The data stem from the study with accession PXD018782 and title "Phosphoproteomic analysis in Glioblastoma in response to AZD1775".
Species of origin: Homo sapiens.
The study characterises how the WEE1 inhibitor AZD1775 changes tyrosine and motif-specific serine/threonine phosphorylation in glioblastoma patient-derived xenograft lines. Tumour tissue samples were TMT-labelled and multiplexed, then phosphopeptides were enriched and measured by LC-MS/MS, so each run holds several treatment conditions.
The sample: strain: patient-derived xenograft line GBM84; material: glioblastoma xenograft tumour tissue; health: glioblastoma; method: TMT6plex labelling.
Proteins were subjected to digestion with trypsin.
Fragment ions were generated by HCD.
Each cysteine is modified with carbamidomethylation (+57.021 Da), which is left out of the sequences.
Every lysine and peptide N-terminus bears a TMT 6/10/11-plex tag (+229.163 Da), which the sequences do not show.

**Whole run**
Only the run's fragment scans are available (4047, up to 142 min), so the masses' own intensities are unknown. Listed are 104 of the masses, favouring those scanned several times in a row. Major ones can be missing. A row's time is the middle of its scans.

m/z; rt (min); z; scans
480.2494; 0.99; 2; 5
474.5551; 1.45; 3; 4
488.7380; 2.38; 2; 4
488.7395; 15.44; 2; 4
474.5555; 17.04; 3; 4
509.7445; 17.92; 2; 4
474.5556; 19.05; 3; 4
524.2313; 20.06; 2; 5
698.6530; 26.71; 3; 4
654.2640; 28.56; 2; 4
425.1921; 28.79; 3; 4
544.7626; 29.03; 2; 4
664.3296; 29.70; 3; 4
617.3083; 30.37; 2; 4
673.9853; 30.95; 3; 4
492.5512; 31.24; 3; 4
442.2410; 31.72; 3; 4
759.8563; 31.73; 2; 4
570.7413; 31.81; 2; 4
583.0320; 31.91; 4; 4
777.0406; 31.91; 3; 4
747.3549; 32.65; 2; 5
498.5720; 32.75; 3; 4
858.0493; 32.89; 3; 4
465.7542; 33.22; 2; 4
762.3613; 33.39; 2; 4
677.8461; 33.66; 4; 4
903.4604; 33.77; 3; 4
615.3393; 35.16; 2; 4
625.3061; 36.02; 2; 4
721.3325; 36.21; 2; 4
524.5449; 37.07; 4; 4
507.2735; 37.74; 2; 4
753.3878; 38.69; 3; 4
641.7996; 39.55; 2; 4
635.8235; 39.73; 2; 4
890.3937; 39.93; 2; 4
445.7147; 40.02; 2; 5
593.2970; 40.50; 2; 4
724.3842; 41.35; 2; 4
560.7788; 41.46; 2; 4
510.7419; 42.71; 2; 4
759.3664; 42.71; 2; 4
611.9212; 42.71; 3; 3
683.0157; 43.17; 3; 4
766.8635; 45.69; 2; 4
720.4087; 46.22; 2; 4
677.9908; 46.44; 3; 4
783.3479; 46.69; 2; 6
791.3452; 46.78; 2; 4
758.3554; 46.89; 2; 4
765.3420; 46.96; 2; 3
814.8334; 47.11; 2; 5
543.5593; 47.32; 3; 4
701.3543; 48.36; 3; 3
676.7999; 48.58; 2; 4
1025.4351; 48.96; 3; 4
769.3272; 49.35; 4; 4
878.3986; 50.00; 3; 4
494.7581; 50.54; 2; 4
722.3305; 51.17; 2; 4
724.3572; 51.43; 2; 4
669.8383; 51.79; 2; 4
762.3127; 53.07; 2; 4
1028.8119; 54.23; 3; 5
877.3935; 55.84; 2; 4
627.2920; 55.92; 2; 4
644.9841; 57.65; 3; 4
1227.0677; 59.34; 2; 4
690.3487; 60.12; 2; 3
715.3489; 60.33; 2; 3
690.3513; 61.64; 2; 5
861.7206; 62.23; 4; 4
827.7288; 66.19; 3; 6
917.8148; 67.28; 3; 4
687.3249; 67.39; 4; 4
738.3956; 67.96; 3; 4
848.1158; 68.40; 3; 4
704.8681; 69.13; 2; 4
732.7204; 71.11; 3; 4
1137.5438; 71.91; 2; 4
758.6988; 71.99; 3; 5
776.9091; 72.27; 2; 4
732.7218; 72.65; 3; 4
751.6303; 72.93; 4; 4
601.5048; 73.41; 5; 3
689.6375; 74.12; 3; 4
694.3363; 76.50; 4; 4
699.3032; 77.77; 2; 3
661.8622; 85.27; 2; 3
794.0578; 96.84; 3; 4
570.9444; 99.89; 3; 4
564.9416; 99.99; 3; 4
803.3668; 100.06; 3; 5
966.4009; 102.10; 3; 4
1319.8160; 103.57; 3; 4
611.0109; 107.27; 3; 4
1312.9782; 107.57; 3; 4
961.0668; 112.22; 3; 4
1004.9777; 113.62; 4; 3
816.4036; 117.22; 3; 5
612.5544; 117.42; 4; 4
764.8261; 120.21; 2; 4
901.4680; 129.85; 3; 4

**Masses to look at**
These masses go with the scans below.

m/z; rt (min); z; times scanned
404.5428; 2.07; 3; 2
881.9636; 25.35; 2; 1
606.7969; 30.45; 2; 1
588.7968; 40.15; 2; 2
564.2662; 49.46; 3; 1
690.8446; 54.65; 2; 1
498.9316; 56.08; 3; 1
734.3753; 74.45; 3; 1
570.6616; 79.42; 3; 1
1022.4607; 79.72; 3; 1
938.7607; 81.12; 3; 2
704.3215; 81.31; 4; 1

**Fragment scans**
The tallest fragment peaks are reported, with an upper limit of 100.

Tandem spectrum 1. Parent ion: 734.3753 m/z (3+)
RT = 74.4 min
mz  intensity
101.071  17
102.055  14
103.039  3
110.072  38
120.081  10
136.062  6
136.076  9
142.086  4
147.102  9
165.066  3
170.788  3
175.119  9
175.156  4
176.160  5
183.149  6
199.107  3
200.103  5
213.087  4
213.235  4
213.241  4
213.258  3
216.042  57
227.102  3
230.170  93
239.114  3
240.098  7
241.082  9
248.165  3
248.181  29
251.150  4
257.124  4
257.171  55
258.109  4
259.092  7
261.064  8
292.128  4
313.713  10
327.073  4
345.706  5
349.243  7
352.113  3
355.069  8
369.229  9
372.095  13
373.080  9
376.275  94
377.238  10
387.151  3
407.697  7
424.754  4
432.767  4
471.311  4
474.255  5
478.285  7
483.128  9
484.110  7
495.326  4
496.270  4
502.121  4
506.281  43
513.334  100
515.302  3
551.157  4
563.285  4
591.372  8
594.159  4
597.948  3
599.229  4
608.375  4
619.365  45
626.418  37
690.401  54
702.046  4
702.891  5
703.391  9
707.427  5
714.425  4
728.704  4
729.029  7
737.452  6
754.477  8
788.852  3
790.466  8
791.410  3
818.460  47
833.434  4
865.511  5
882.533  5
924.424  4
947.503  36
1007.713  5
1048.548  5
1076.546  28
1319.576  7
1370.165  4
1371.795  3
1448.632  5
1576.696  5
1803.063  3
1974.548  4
Shortlist:
#1 FELAQEEY(+79.97)QQLHK | very high
Identified fragments: immonium Q 101.071; immonium E 102.055; immonium H 110.072; immonium F 120.081; immonium Y 136.076; int(AQ) 200.103; immonium Y(ph) 216.042; tag ion 230.170; int(QE-H2O) 240.098; int(EE-H2O) 241.082; int(LH) 251.150; int(QQ) 257.124; y(2)^2+ 257.171; int(QE) 258.109; int(EE) 259.092; y(3)^2+ 313.713; a(1) 349.243; int(EY(+79.97)-H2O) 355.069; y(4)-NH3^2+ 369.229; int(Y(+79.97)Q) 372.095; int(EY(+79.97)) 373.080; y(1) 376.275; b(1) 377.238; int(QEE) 387.151; a(2) 478.285; int(EEY(+79.97)-H2O) 484.110; y(2)-H2O 495.326; int(EEY(+79.97)) 502.121; b(2) 506.281; y(2) 513.334; y(6)^2+ 563.285; a(3) 591.372; b(3) 619.365; y(3) 626.418; b(4) 690.401; y(4)-NH3 737.452; y(4) 754.477; a(5) 790.466; b(5) 818.460; y(5)-NH3 865.511; y(5) 882.533; b(6) 947.503; a(7) 1048.548; b(7) 1076.546; b(8) 1319.576

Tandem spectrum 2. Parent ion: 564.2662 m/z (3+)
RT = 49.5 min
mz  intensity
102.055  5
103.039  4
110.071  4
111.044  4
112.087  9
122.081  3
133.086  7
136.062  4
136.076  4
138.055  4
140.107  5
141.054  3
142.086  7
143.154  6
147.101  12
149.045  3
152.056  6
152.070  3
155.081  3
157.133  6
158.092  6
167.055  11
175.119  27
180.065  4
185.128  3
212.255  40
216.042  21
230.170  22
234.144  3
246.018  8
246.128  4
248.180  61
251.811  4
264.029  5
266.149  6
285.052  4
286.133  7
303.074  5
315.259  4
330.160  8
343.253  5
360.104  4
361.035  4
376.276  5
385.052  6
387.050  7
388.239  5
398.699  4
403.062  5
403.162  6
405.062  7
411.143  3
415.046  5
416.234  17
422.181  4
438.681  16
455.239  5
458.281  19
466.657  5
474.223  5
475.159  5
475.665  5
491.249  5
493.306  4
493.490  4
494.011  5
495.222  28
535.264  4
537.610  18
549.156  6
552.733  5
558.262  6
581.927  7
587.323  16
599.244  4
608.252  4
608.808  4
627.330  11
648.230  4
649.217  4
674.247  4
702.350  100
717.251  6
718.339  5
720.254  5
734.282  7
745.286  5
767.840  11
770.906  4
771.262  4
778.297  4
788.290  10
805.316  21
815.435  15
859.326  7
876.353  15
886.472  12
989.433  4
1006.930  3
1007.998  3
Shortlist:
#1 LDEDLAAY(+79.97)CRR | very high
Identified fragments: immonium E 102.055; immonium R-NH3 112.087; immonium Y 136.076; int(LA-CO) 157.133; y(1)-NH3 158.092; y(1) 175.119; int(LA) 185.128; immonium Y(ph) 216.042; tag ion 230.170; y(3)^2+ 246.128; a(1) 315.259; b(1) 343.253; int(DED) 360.104; y(5)^2+ 403.162; y(6)^2+ 438.681; b(2) 458.281; y(3)-NH3 474.223; y(3) 491.249; y(7)^2+ 495.222; y(8)^2+ 552.733; precursor-H2O^3+ 558.262; b(3) 587.323; y(9)-H2O^2+ 608.252; b(4) 702.350; y(4)-NH3 717.251; y(4) 734.282; y(5)-NH3 788.290; y(5) 805.316; b(5) 815.435; y(6)-NH3 859.326; y(6) 876.353; b(6) 886.472; y(7) 989.433

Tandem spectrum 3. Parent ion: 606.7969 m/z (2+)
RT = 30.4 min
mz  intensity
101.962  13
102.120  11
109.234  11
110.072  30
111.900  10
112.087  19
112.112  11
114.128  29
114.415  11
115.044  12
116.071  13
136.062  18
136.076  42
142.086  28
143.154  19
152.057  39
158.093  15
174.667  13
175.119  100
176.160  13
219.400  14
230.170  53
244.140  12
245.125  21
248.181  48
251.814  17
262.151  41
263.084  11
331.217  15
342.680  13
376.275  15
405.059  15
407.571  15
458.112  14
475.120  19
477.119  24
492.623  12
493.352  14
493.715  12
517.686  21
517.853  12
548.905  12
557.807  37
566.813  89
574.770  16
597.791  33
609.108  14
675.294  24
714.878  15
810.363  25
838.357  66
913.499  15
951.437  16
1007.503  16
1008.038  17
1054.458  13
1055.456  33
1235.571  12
Shortlist:
#1 TY(+79.97)TYISR | high
Identified fragments: immonium R-NH3 112.087; immonium Y 136.076; y(1)-NH3 158.093; y(1) 175.119; tag ion 230.170; y(2)-H2O 244.140; y(2)-NH3 245.125; y(2) 262.151; b(1) 331.217; precursor-H3PO4^2+ 557.807; precursor-H2O^2+ 597.791; b(3) 675.294; a(4) 810.363; b(4) 838.357; b(5) 951.437

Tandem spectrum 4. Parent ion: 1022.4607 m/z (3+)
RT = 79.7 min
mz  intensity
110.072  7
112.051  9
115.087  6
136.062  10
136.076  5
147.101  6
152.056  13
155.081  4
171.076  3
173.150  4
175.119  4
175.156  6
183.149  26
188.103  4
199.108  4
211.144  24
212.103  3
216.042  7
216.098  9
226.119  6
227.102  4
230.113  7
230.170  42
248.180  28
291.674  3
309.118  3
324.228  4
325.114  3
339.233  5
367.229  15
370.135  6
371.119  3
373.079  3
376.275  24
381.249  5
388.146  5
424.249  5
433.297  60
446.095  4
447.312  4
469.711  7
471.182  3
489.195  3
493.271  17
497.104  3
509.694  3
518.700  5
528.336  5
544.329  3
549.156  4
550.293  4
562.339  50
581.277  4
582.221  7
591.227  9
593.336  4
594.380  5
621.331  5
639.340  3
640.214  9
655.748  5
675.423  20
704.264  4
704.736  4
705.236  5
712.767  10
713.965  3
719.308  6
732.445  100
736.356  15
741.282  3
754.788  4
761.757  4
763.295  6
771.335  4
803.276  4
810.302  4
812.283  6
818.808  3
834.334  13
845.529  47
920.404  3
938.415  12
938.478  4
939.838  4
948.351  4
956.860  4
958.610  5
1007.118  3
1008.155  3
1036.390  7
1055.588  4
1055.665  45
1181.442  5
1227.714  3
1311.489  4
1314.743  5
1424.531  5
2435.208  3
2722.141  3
Shortlist:
#1 HGS(+79.97)GADSDY(+79.97)ENTQSGDPLLGLEGK | very high
Identified fragments: immonium H 110.072; immonium Y 136.076; int(PL-CO) 183.149; int(NT-CO) 188.103; int(PL) 211.144; int(TQ-H2O) 212.103; immonium Y(ph) 216.042; int(NT) 216.098; int(TQ) 230.113; tag ion 230.170; int(PLL) 324.228; a(1) 339.233; b(1) 367.229; int(Y(+79.97)E) 373.079; y(1) 376.275; int(PLLG) 381.249; int(QSGD) 388.146; b(2) 424.249; y(2) 433.297; int(SDY(+79.97)) 446.095; b(8)-H3PO4^2+ 469.711; b(3)-H3PO4 493.271; b(8)-H2O^2+ 509.694; b(8)^2+ 518.700; y(8)^2+ 528.336; y(3)-H2O 544.329; b(4)-H3PO4 550.293; y(3) 562.339; b(9)-H3PO4^2+ 591.227; b(5)-H3PO4 621.331; b(9)^2+ 640.214; b(10)-H3PO4^2+ 655.748; y(4) 675.423; b(10)^2+ 704.736; b(10)^2+ isotope 705.236; b(11)-H3PO4^2+ 712.767; b(5) 719.308; y(5) 732.445; b(6)-H3PO4 736.356; b(11)^2+ 761.757; b(12)-H3PO4^2+ 763.295; b(12)-H2O^2+ 803.276; b(12)^2+ 812.283; b(6) 834.334; y(6) 845.529; b(8)-H3PO4 938.415; b(16)-H3PO4^2+ 956.860; y(7) 958.610; b(8) 1036.390; y(8) 1055.665; b(9)-H3PO4 1181.442; y(10) 1227.714; y(11) 1314.743; b(11)-H3PO4 1424.531

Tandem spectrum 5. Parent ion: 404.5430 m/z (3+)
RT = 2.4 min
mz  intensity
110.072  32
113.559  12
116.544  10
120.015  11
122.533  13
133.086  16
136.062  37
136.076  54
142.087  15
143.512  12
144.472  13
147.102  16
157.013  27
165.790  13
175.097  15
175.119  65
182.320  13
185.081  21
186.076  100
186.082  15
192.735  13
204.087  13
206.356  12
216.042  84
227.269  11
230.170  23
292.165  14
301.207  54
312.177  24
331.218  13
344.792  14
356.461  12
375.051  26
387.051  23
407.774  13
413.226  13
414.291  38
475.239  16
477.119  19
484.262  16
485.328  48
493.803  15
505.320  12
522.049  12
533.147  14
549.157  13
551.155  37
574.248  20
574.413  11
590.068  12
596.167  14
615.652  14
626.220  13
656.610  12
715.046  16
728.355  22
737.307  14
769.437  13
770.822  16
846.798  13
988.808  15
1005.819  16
Shortlist:
#1 AIAY(+79.97)ATHR | very high
Identified fragments: immonium H 110.072; immonium Y 136.076; y(1) 175.119; immonium Y(ph) 216.042; tag ion 230.170; b(1) 301.207; y(2) 312.177; y(3) 413.226; b(2) 414.291; y(4) 484.262; b(3) 485.328; b(4) 728.355

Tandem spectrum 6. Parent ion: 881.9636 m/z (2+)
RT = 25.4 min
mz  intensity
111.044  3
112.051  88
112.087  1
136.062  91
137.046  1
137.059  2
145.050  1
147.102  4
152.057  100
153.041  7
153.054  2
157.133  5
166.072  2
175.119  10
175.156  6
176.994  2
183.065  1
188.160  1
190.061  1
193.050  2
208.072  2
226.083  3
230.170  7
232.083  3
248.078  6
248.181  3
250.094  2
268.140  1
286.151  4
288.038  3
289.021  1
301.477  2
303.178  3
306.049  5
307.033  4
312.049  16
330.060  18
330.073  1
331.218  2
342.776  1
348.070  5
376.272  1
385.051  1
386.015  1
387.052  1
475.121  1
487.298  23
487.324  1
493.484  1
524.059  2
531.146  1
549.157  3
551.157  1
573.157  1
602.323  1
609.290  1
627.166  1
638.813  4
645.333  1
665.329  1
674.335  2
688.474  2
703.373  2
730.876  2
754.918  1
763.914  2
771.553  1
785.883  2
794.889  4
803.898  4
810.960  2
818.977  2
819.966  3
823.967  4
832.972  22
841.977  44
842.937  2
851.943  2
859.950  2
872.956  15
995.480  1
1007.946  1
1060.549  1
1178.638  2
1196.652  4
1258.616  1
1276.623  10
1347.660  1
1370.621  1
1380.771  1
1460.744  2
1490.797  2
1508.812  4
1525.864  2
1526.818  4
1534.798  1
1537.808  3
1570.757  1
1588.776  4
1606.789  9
Shortlist:
#1 TKY(+79.97)ETDAIQR | very high
Identified fragments: immonium R-NH3 112.087; y(1) 175.119; tag ion 230.170; y(2)-NH3 286.151; y(2) 303.178; b(1) 331.218; y(4) 487.298; y(5) 602.323; b(6)^2+ 638.813; b(7)-H2O^2+ 665.329; b(7)^2+ 674.335; b(2) 688.474; y(6) 703.373; b(8)^2+ 730.876; precursor-H3PO4^2+ 832.972; precursor-H2O^2+ 872.956; b(4) 1060.549; b(6)-H2O 1258.616; b(6) 1276.623; b(7) 1347.660; b(8) 1460.744

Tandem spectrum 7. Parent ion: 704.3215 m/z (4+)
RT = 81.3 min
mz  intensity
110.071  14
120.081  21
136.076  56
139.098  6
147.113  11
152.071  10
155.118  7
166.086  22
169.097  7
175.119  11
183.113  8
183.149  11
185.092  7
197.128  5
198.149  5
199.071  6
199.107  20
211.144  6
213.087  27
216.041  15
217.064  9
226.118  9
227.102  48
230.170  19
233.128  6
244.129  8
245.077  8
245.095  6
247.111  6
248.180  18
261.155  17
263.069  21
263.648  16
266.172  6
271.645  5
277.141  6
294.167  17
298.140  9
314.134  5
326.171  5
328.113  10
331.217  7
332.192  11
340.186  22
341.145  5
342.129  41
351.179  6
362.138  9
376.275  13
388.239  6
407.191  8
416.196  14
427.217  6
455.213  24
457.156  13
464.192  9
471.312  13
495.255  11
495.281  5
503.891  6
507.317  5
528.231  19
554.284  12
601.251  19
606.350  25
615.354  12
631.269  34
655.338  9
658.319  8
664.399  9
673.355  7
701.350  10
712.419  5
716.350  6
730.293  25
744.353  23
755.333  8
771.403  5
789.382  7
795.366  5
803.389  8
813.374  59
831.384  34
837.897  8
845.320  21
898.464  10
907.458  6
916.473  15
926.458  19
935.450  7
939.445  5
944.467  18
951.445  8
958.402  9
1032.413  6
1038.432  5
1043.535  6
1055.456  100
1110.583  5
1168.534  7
Shortlist:
#1 TGY(+79.97)LSIVM(+15.99)DPDELPLDEHCER | very high
Identified fragments: immonium H 110.071; immonium Y 136.076; y(1) 175.119; immonium Y(ph) 216.041; tag ion 230.170; int(PLD) 326.171; int(DPD) 328.113; b(1) 331.217; int(ELP) 340.186; int(PDE) 342.129; int(VM(+15.99)D) 362.138; b(2) 388.239; int(PDEL) 455.213; int(DPDE) 457.156; y(3) 464.192; y(12)^3+ 503.891; y(8)^2+ 528.231; y(4) 601.251; b(3) 631.269; y(5) 730.293; b(4) 744.353; y(12)^2+ 755.333; a(5) 803.389; b(5)-H2O 813.374; b(5) 831.384; y(6) 845.320; a(6) 916.473; b(6)-H2O 926.458; b(6) 944.467; y(7) 958.402; y(8)-NH3 1038.432; b(7) 1043.535; y(8) 1055.456; y(9) 1168.534

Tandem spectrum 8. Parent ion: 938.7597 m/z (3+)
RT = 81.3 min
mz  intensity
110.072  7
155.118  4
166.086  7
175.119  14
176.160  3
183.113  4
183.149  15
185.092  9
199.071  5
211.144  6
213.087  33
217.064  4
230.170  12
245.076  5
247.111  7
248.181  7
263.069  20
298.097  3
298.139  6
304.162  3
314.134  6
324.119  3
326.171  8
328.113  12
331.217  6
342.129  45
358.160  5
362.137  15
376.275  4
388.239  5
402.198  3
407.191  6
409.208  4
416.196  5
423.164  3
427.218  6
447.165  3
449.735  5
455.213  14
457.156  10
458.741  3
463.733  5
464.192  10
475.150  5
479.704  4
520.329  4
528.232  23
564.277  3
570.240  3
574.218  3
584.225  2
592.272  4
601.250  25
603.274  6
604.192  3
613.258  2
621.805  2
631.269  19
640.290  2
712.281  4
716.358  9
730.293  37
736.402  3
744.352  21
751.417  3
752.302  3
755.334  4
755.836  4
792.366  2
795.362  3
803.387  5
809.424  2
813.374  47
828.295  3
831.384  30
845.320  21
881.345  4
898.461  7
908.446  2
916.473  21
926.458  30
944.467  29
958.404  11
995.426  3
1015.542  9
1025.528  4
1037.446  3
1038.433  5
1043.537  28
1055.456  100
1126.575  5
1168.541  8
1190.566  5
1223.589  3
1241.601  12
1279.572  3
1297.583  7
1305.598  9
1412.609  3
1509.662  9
The same neutral mass as scan 7, at another charge and at about the same time. Recurring here: that scan's y(4), y(5), y(6), y(7), y(8), y(8)^2+, y(9) and y(12)^2+.
Shortlist:
#1 TGY(+79.97)LSIVM(+15.99)DPDELPLDEHCER | very high
Identified fragments: immonium H 110.072; y(1) 175.119; int(LP-CO) 183.149; int(DP-CO) 185.092; int(LP) 211.144; int(DP) 213.087; tag ion 230.170; int(DE) 245.076; int(VM(+15.99)) 247.111; int(M(+15.99)D) 263.069; int(HC) 298.097; y(2) 304.162; int(PDE-H2O) 324.119; int(PLD) 326.171; int(DPD) 328.113; b(1) 331.217; int(PDE) 342.129; int(DEL) 358.160; int(VM(+15.99)D) 362.137; b(2) 388.239; y(6)^2+ 423.164; y(3)-NH3 447.165; int(PDEL) 455.213; int(DPDE) 457.156; y(3) 464.192; int(M(+15.99)DPD) 475.150; y(7)^2+ 479.704; y(8)^2+ 528.232; y(4)-NH3 584.225; int(PLDEH) 592.272; y(4) 601.250; a(3) 603.274; b(3)-H2O 613.258; b(3) 631.269; y(10)-H2O^2+ 640.290; y(5)-H2O 712.281; a(4) 716.358; y(5) 730.293; b(4) 744.352; int(PLDEHC) 752.302; y(12)^2+ 755.334; y(12)^2+ isotope 755.836; a(5) 803.387; b(5)-H2O 813.374; y(6)-NH3 828.295; b(5) 831.384; y(6) 845.320; a(6) 916.473; b(6)-H2O 926.458; b(6) 944.467; y(7) 958.404; a(7) 1015.542; b(7)-H2O 1025.528; y(8)-H2O 1037.446; y(8)-NH3 1038.433; b(7) 1043.537; y(8) 1055.456; b(8)-CH4SO 1126.575; y(9) 1168.541; b(8) 1190.566; b(9)-CH4SO 1241.601; y(10)-H2O 1279.572; y(10) 1297.583; b(9) 1305.598; y(11) 1412.609; y(12) 1509.662

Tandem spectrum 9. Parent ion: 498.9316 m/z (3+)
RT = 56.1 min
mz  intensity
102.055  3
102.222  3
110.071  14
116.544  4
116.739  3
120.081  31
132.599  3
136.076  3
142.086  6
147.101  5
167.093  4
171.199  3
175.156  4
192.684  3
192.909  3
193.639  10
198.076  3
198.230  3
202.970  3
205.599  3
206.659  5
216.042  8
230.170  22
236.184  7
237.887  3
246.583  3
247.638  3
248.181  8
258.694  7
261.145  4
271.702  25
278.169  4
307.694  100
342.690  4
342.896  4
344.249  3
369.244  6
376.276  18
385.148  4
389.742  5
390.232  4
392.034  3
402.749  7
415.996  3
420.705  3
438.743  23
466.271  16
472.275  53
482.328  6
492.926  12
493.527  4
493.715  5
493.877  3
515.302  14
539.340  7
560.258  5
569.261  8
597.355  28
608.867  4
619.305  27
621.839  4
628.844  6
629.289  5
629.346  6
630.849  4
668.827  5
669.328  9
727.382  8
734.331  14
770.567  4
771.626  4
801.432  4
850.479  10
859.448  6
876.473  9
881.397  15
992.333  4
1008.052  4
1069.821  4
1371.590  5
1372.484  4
Shortlist:
#1 RLDFDY(+79.97)K | very high
Identified fragments: immonium F 120.081; immonium Y 136.076; b(1)^2+ 193.639; immonium Y(ph) 216.042; tag ion 230.170; b(3)^2+ 307.694; y(1) 376.276; b(5)^2+ 438.743; precursor-H3PO4^3+ 466.271; b(2)-NH3 482.328; precursor-H2O^3+ 492.926; b(6)^2+ 560.258; b(3)-NH3 597.355; y(2) 619.305; y(3) 734.331; b(5)-NH3 859.448; b(5) 876.473; y(4) 881.397

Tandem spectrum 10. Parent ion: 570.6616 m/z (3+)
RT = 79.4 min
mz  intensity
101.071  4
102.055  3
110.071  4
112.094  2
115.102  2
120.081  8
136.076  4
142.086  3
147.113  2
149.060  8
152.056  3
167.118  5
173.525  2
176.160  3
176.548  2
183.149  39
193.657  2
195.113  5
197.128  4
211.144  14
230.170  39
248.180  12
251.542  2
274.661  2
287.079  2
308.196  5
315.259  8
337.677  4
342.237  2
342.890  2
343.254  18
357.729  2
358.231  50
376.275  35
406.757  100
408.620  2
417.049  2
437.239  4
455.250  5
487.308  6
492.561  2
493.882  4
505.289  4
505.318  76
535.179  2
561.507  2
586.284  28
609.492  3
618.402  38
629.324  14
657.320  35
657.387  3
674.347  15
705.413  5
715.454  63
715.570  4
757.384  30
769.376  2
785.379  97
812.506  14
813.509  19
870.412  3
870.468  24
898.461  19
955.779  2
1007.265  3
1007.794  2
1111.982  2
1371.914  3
Shortlist:
#1 LY(+79.97)AQIPPIEK | very high
Identified fragments: immonium Q 101.071; immonium E 102.055; immonium Y 136.076; int(PP-CO) 167.118; int(IP-CO) 183.149; int(PP) 195.113; int(IP) 211.144; tag ion 230.170; int(IPP) 308.196; a(1) 315.259; b(1) 343.254; y(4)^2+ 358.231; y(1) 376.275; y(5)^2+ 406.757; int(PPIE) 437.239; y(2)-H2O 487.308; y(2) 505.318; b(2) 586.284; y(3) 618.402; a(3) 629.324; b(3) 657.320; y(4) 715.454; a(4) 757.384; b(4) 785.379; y(5) 812.506; a(5) 870.468; b(5) 898.461

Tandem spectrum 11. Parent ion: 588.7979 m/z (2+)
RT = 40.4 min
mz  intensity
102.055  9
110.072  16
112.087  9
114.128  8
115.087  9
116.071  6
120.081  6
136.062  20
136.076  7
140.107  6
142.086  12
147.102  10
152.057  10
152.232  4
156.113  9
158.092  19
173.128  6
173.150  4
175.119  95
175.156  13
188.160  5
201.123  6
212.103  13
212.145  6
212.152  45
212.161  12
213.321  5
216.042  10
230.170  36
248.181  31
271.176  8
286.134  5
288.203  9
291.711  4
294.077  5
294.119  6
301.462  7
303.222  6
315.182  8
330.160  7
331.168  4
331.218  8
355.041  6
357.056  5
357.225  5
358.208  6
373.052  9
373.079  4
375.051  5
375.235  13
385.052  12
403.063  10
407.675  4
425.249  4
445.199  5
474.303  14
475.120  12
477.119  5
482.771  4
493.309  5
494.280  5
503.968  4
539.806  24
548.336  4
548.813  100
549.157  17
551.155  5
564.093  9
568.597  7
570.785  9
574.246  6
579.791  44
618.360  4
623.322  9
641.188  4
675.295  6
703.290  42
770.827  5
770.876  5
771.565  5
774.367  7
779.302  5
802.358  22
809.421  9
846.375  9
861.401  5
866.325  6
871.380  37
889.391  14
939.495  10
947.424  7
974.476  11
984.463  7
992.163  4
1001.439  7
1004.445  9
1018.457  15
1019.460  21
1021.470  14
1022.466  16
Shortlist:
#1 TY(+79.97)EVSLR | very high
Identified fragments: immonium E 102.055; immonium R-NH3 112.087; immonium Y 136.076; y(1)-NH3 158.092; y(1) 175.119; immonium Y(ph) 216.042; tag ion 230.170; y(2)-NH3 271.176; y(2) 288.203; a(1) 303.222; b(1) 331.218; y(3)-H2O 357.225; y(3)-NH3 358.208; y(3) 375.235; y(4) 474.303; precursor-H3PO4^2+ 539.806; b(2) 574.246; precursor-H2O^2+ 579.791; a(3) 675.295; b(3) 703.290; a(4) 774.367; b(4) 802.358; y(6) 846.375; a(5) 861.401; b(5)-H2O 871.380; b(5) 889.391; b(6)-H2O 984.463

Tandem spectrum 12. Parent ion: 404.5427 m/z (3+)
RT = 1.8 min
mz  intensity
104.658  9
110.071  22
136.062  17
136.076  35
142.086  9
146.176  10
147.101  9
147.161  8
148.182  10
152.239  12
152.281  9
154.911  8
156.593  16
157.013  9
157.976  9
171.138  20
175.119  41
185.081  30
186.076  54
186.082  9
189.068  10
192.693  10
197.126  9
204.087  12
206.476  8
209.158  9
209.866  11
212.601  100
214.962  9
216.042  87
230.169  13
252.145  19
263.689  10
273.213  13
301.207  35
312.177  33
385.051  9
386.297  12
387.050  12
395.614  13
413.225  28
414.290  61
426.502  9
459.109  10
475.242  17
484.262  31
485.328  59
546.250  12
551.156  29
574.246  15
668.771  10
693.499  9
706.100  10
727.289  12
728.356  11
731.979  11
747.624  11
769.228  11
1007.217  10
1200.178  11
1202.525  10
Same precursor as scan 5. Recurring here: that scan's b(1), b(2), b(3), b(4), y(1), y(2), y(3) and y(4).
Shortlist:
#1 AIAY(+79.97)ATHR | very high
Identified fragments: immonium H 110.071; immonium Y 136.076; y(2)^2+ 156.593; y(1) 175.119; immonium Y(ph) 216.042; tag ion 230.169; a(1) 273.213; b(1) 301.207; y(2) 312.177; a(2) 386.297; y(3) 413.225; b(2) 414.290; y(4) 484.262; b(3) 485.328; y(5) 727.289; b(4) 728.356

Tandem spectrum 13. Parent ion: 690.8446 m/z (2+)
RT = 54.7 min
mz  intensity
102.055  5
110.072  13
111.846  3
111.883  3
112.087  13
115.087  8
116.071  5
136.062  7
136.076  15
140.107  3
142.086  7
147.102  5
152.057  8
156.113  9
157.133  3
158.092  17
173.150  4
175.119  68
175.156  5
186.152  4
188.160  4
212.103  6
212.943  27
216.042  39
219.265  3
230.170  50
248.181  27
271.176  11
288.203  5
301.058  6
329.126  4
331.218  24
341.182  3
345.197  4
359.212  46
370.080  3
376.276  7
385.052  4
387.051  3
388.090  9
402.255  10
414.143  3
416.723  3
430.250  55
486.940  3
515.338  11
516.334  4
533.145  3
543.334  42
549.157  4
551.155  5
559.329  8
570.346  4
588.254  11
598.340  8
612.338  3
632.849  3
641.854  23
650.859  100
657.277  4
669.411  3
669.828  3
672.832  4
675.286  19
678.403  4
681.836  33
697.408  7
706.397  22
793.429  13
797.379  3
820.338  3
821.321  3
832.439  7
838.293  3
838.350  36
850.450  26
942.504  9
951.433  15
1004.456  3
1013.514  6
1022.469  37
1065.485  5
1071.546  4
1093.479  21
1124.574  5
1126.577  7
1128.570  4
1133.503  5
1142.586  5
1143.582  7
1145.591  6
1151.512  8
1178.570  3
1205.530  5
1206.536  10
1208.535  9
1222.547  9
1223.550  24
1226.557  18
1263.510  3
Shortlist:
#1 EAIYSGY(+79.97)IR | very high
Identified fragments: immonium E 102.055; immonium R-NH3 112.087; immonium Y 136.076; y(1)-NH3 158.092; y(1) 175.119; immonium Y(ph) 216.042; tag ion 230.170; y(2)-NH3 271.176; y(2) 288.203; int(GY(+79.97)) 301.058; a(1) 331.218; b(1) 359.212; int(SGY(+79.97)-H2O) 370.080; int(SGY(+79.97)) 388.090; a(2) 402.255; int(GY(+79.97)I) 414.143; b(2) 430.250; a(3) 515.338; b(3) 543.334; int(YSGY(+79.97)) 551.155; y(4) 588.254; precursor-H3PO4^2+ 641.854; y(5)-H2O 657.277; y(5) 675.286; a(4) 678.403; precursor-H2O^2+ 681.836; b(4) 706.397; b(5) 793.429; y(6)-H2O 820.338; y(6)-NH3 821.321; b(6)-H2O 832.439; y(6) 838.350; b(6) 850.450; y(7) 951.433; y(8)-H2O 1004.456; y(8) 1022.469; a(7) 1065.485; b(7) 1093.479

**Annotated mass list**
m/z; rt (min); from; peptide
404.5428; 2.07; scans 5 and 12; AIAY(+79.97)ATHR
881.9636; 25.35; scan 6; TKY(+79.97)ETDAIQR
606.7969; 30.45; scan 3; TY(+79.97)TYISR
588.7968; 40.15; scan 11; TY(+79.97)EVSLR
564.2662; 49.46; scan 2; LDEDLAAY(+79.97)CRR
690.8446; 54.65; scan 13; EAIYSGY(+79.97)IR
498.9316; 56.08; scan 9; RLDFDY(+79.97)K
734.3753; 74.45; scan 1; FELAQEEY(+79.97)QQLHK
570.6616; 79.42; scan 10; LY(+79.97)AQIPPIEK
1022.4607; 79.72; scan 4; HGS(+79.97)GADSDY(+79.97)ENTQSGDPLLGLEGK
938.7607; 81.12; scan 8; TGY(+79.97)LSIVM(+15.99)DPDELPLDEHCER
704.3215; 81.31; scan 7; TGY(+79.97)LSIVM(+15.99)DPDELPLDEHCER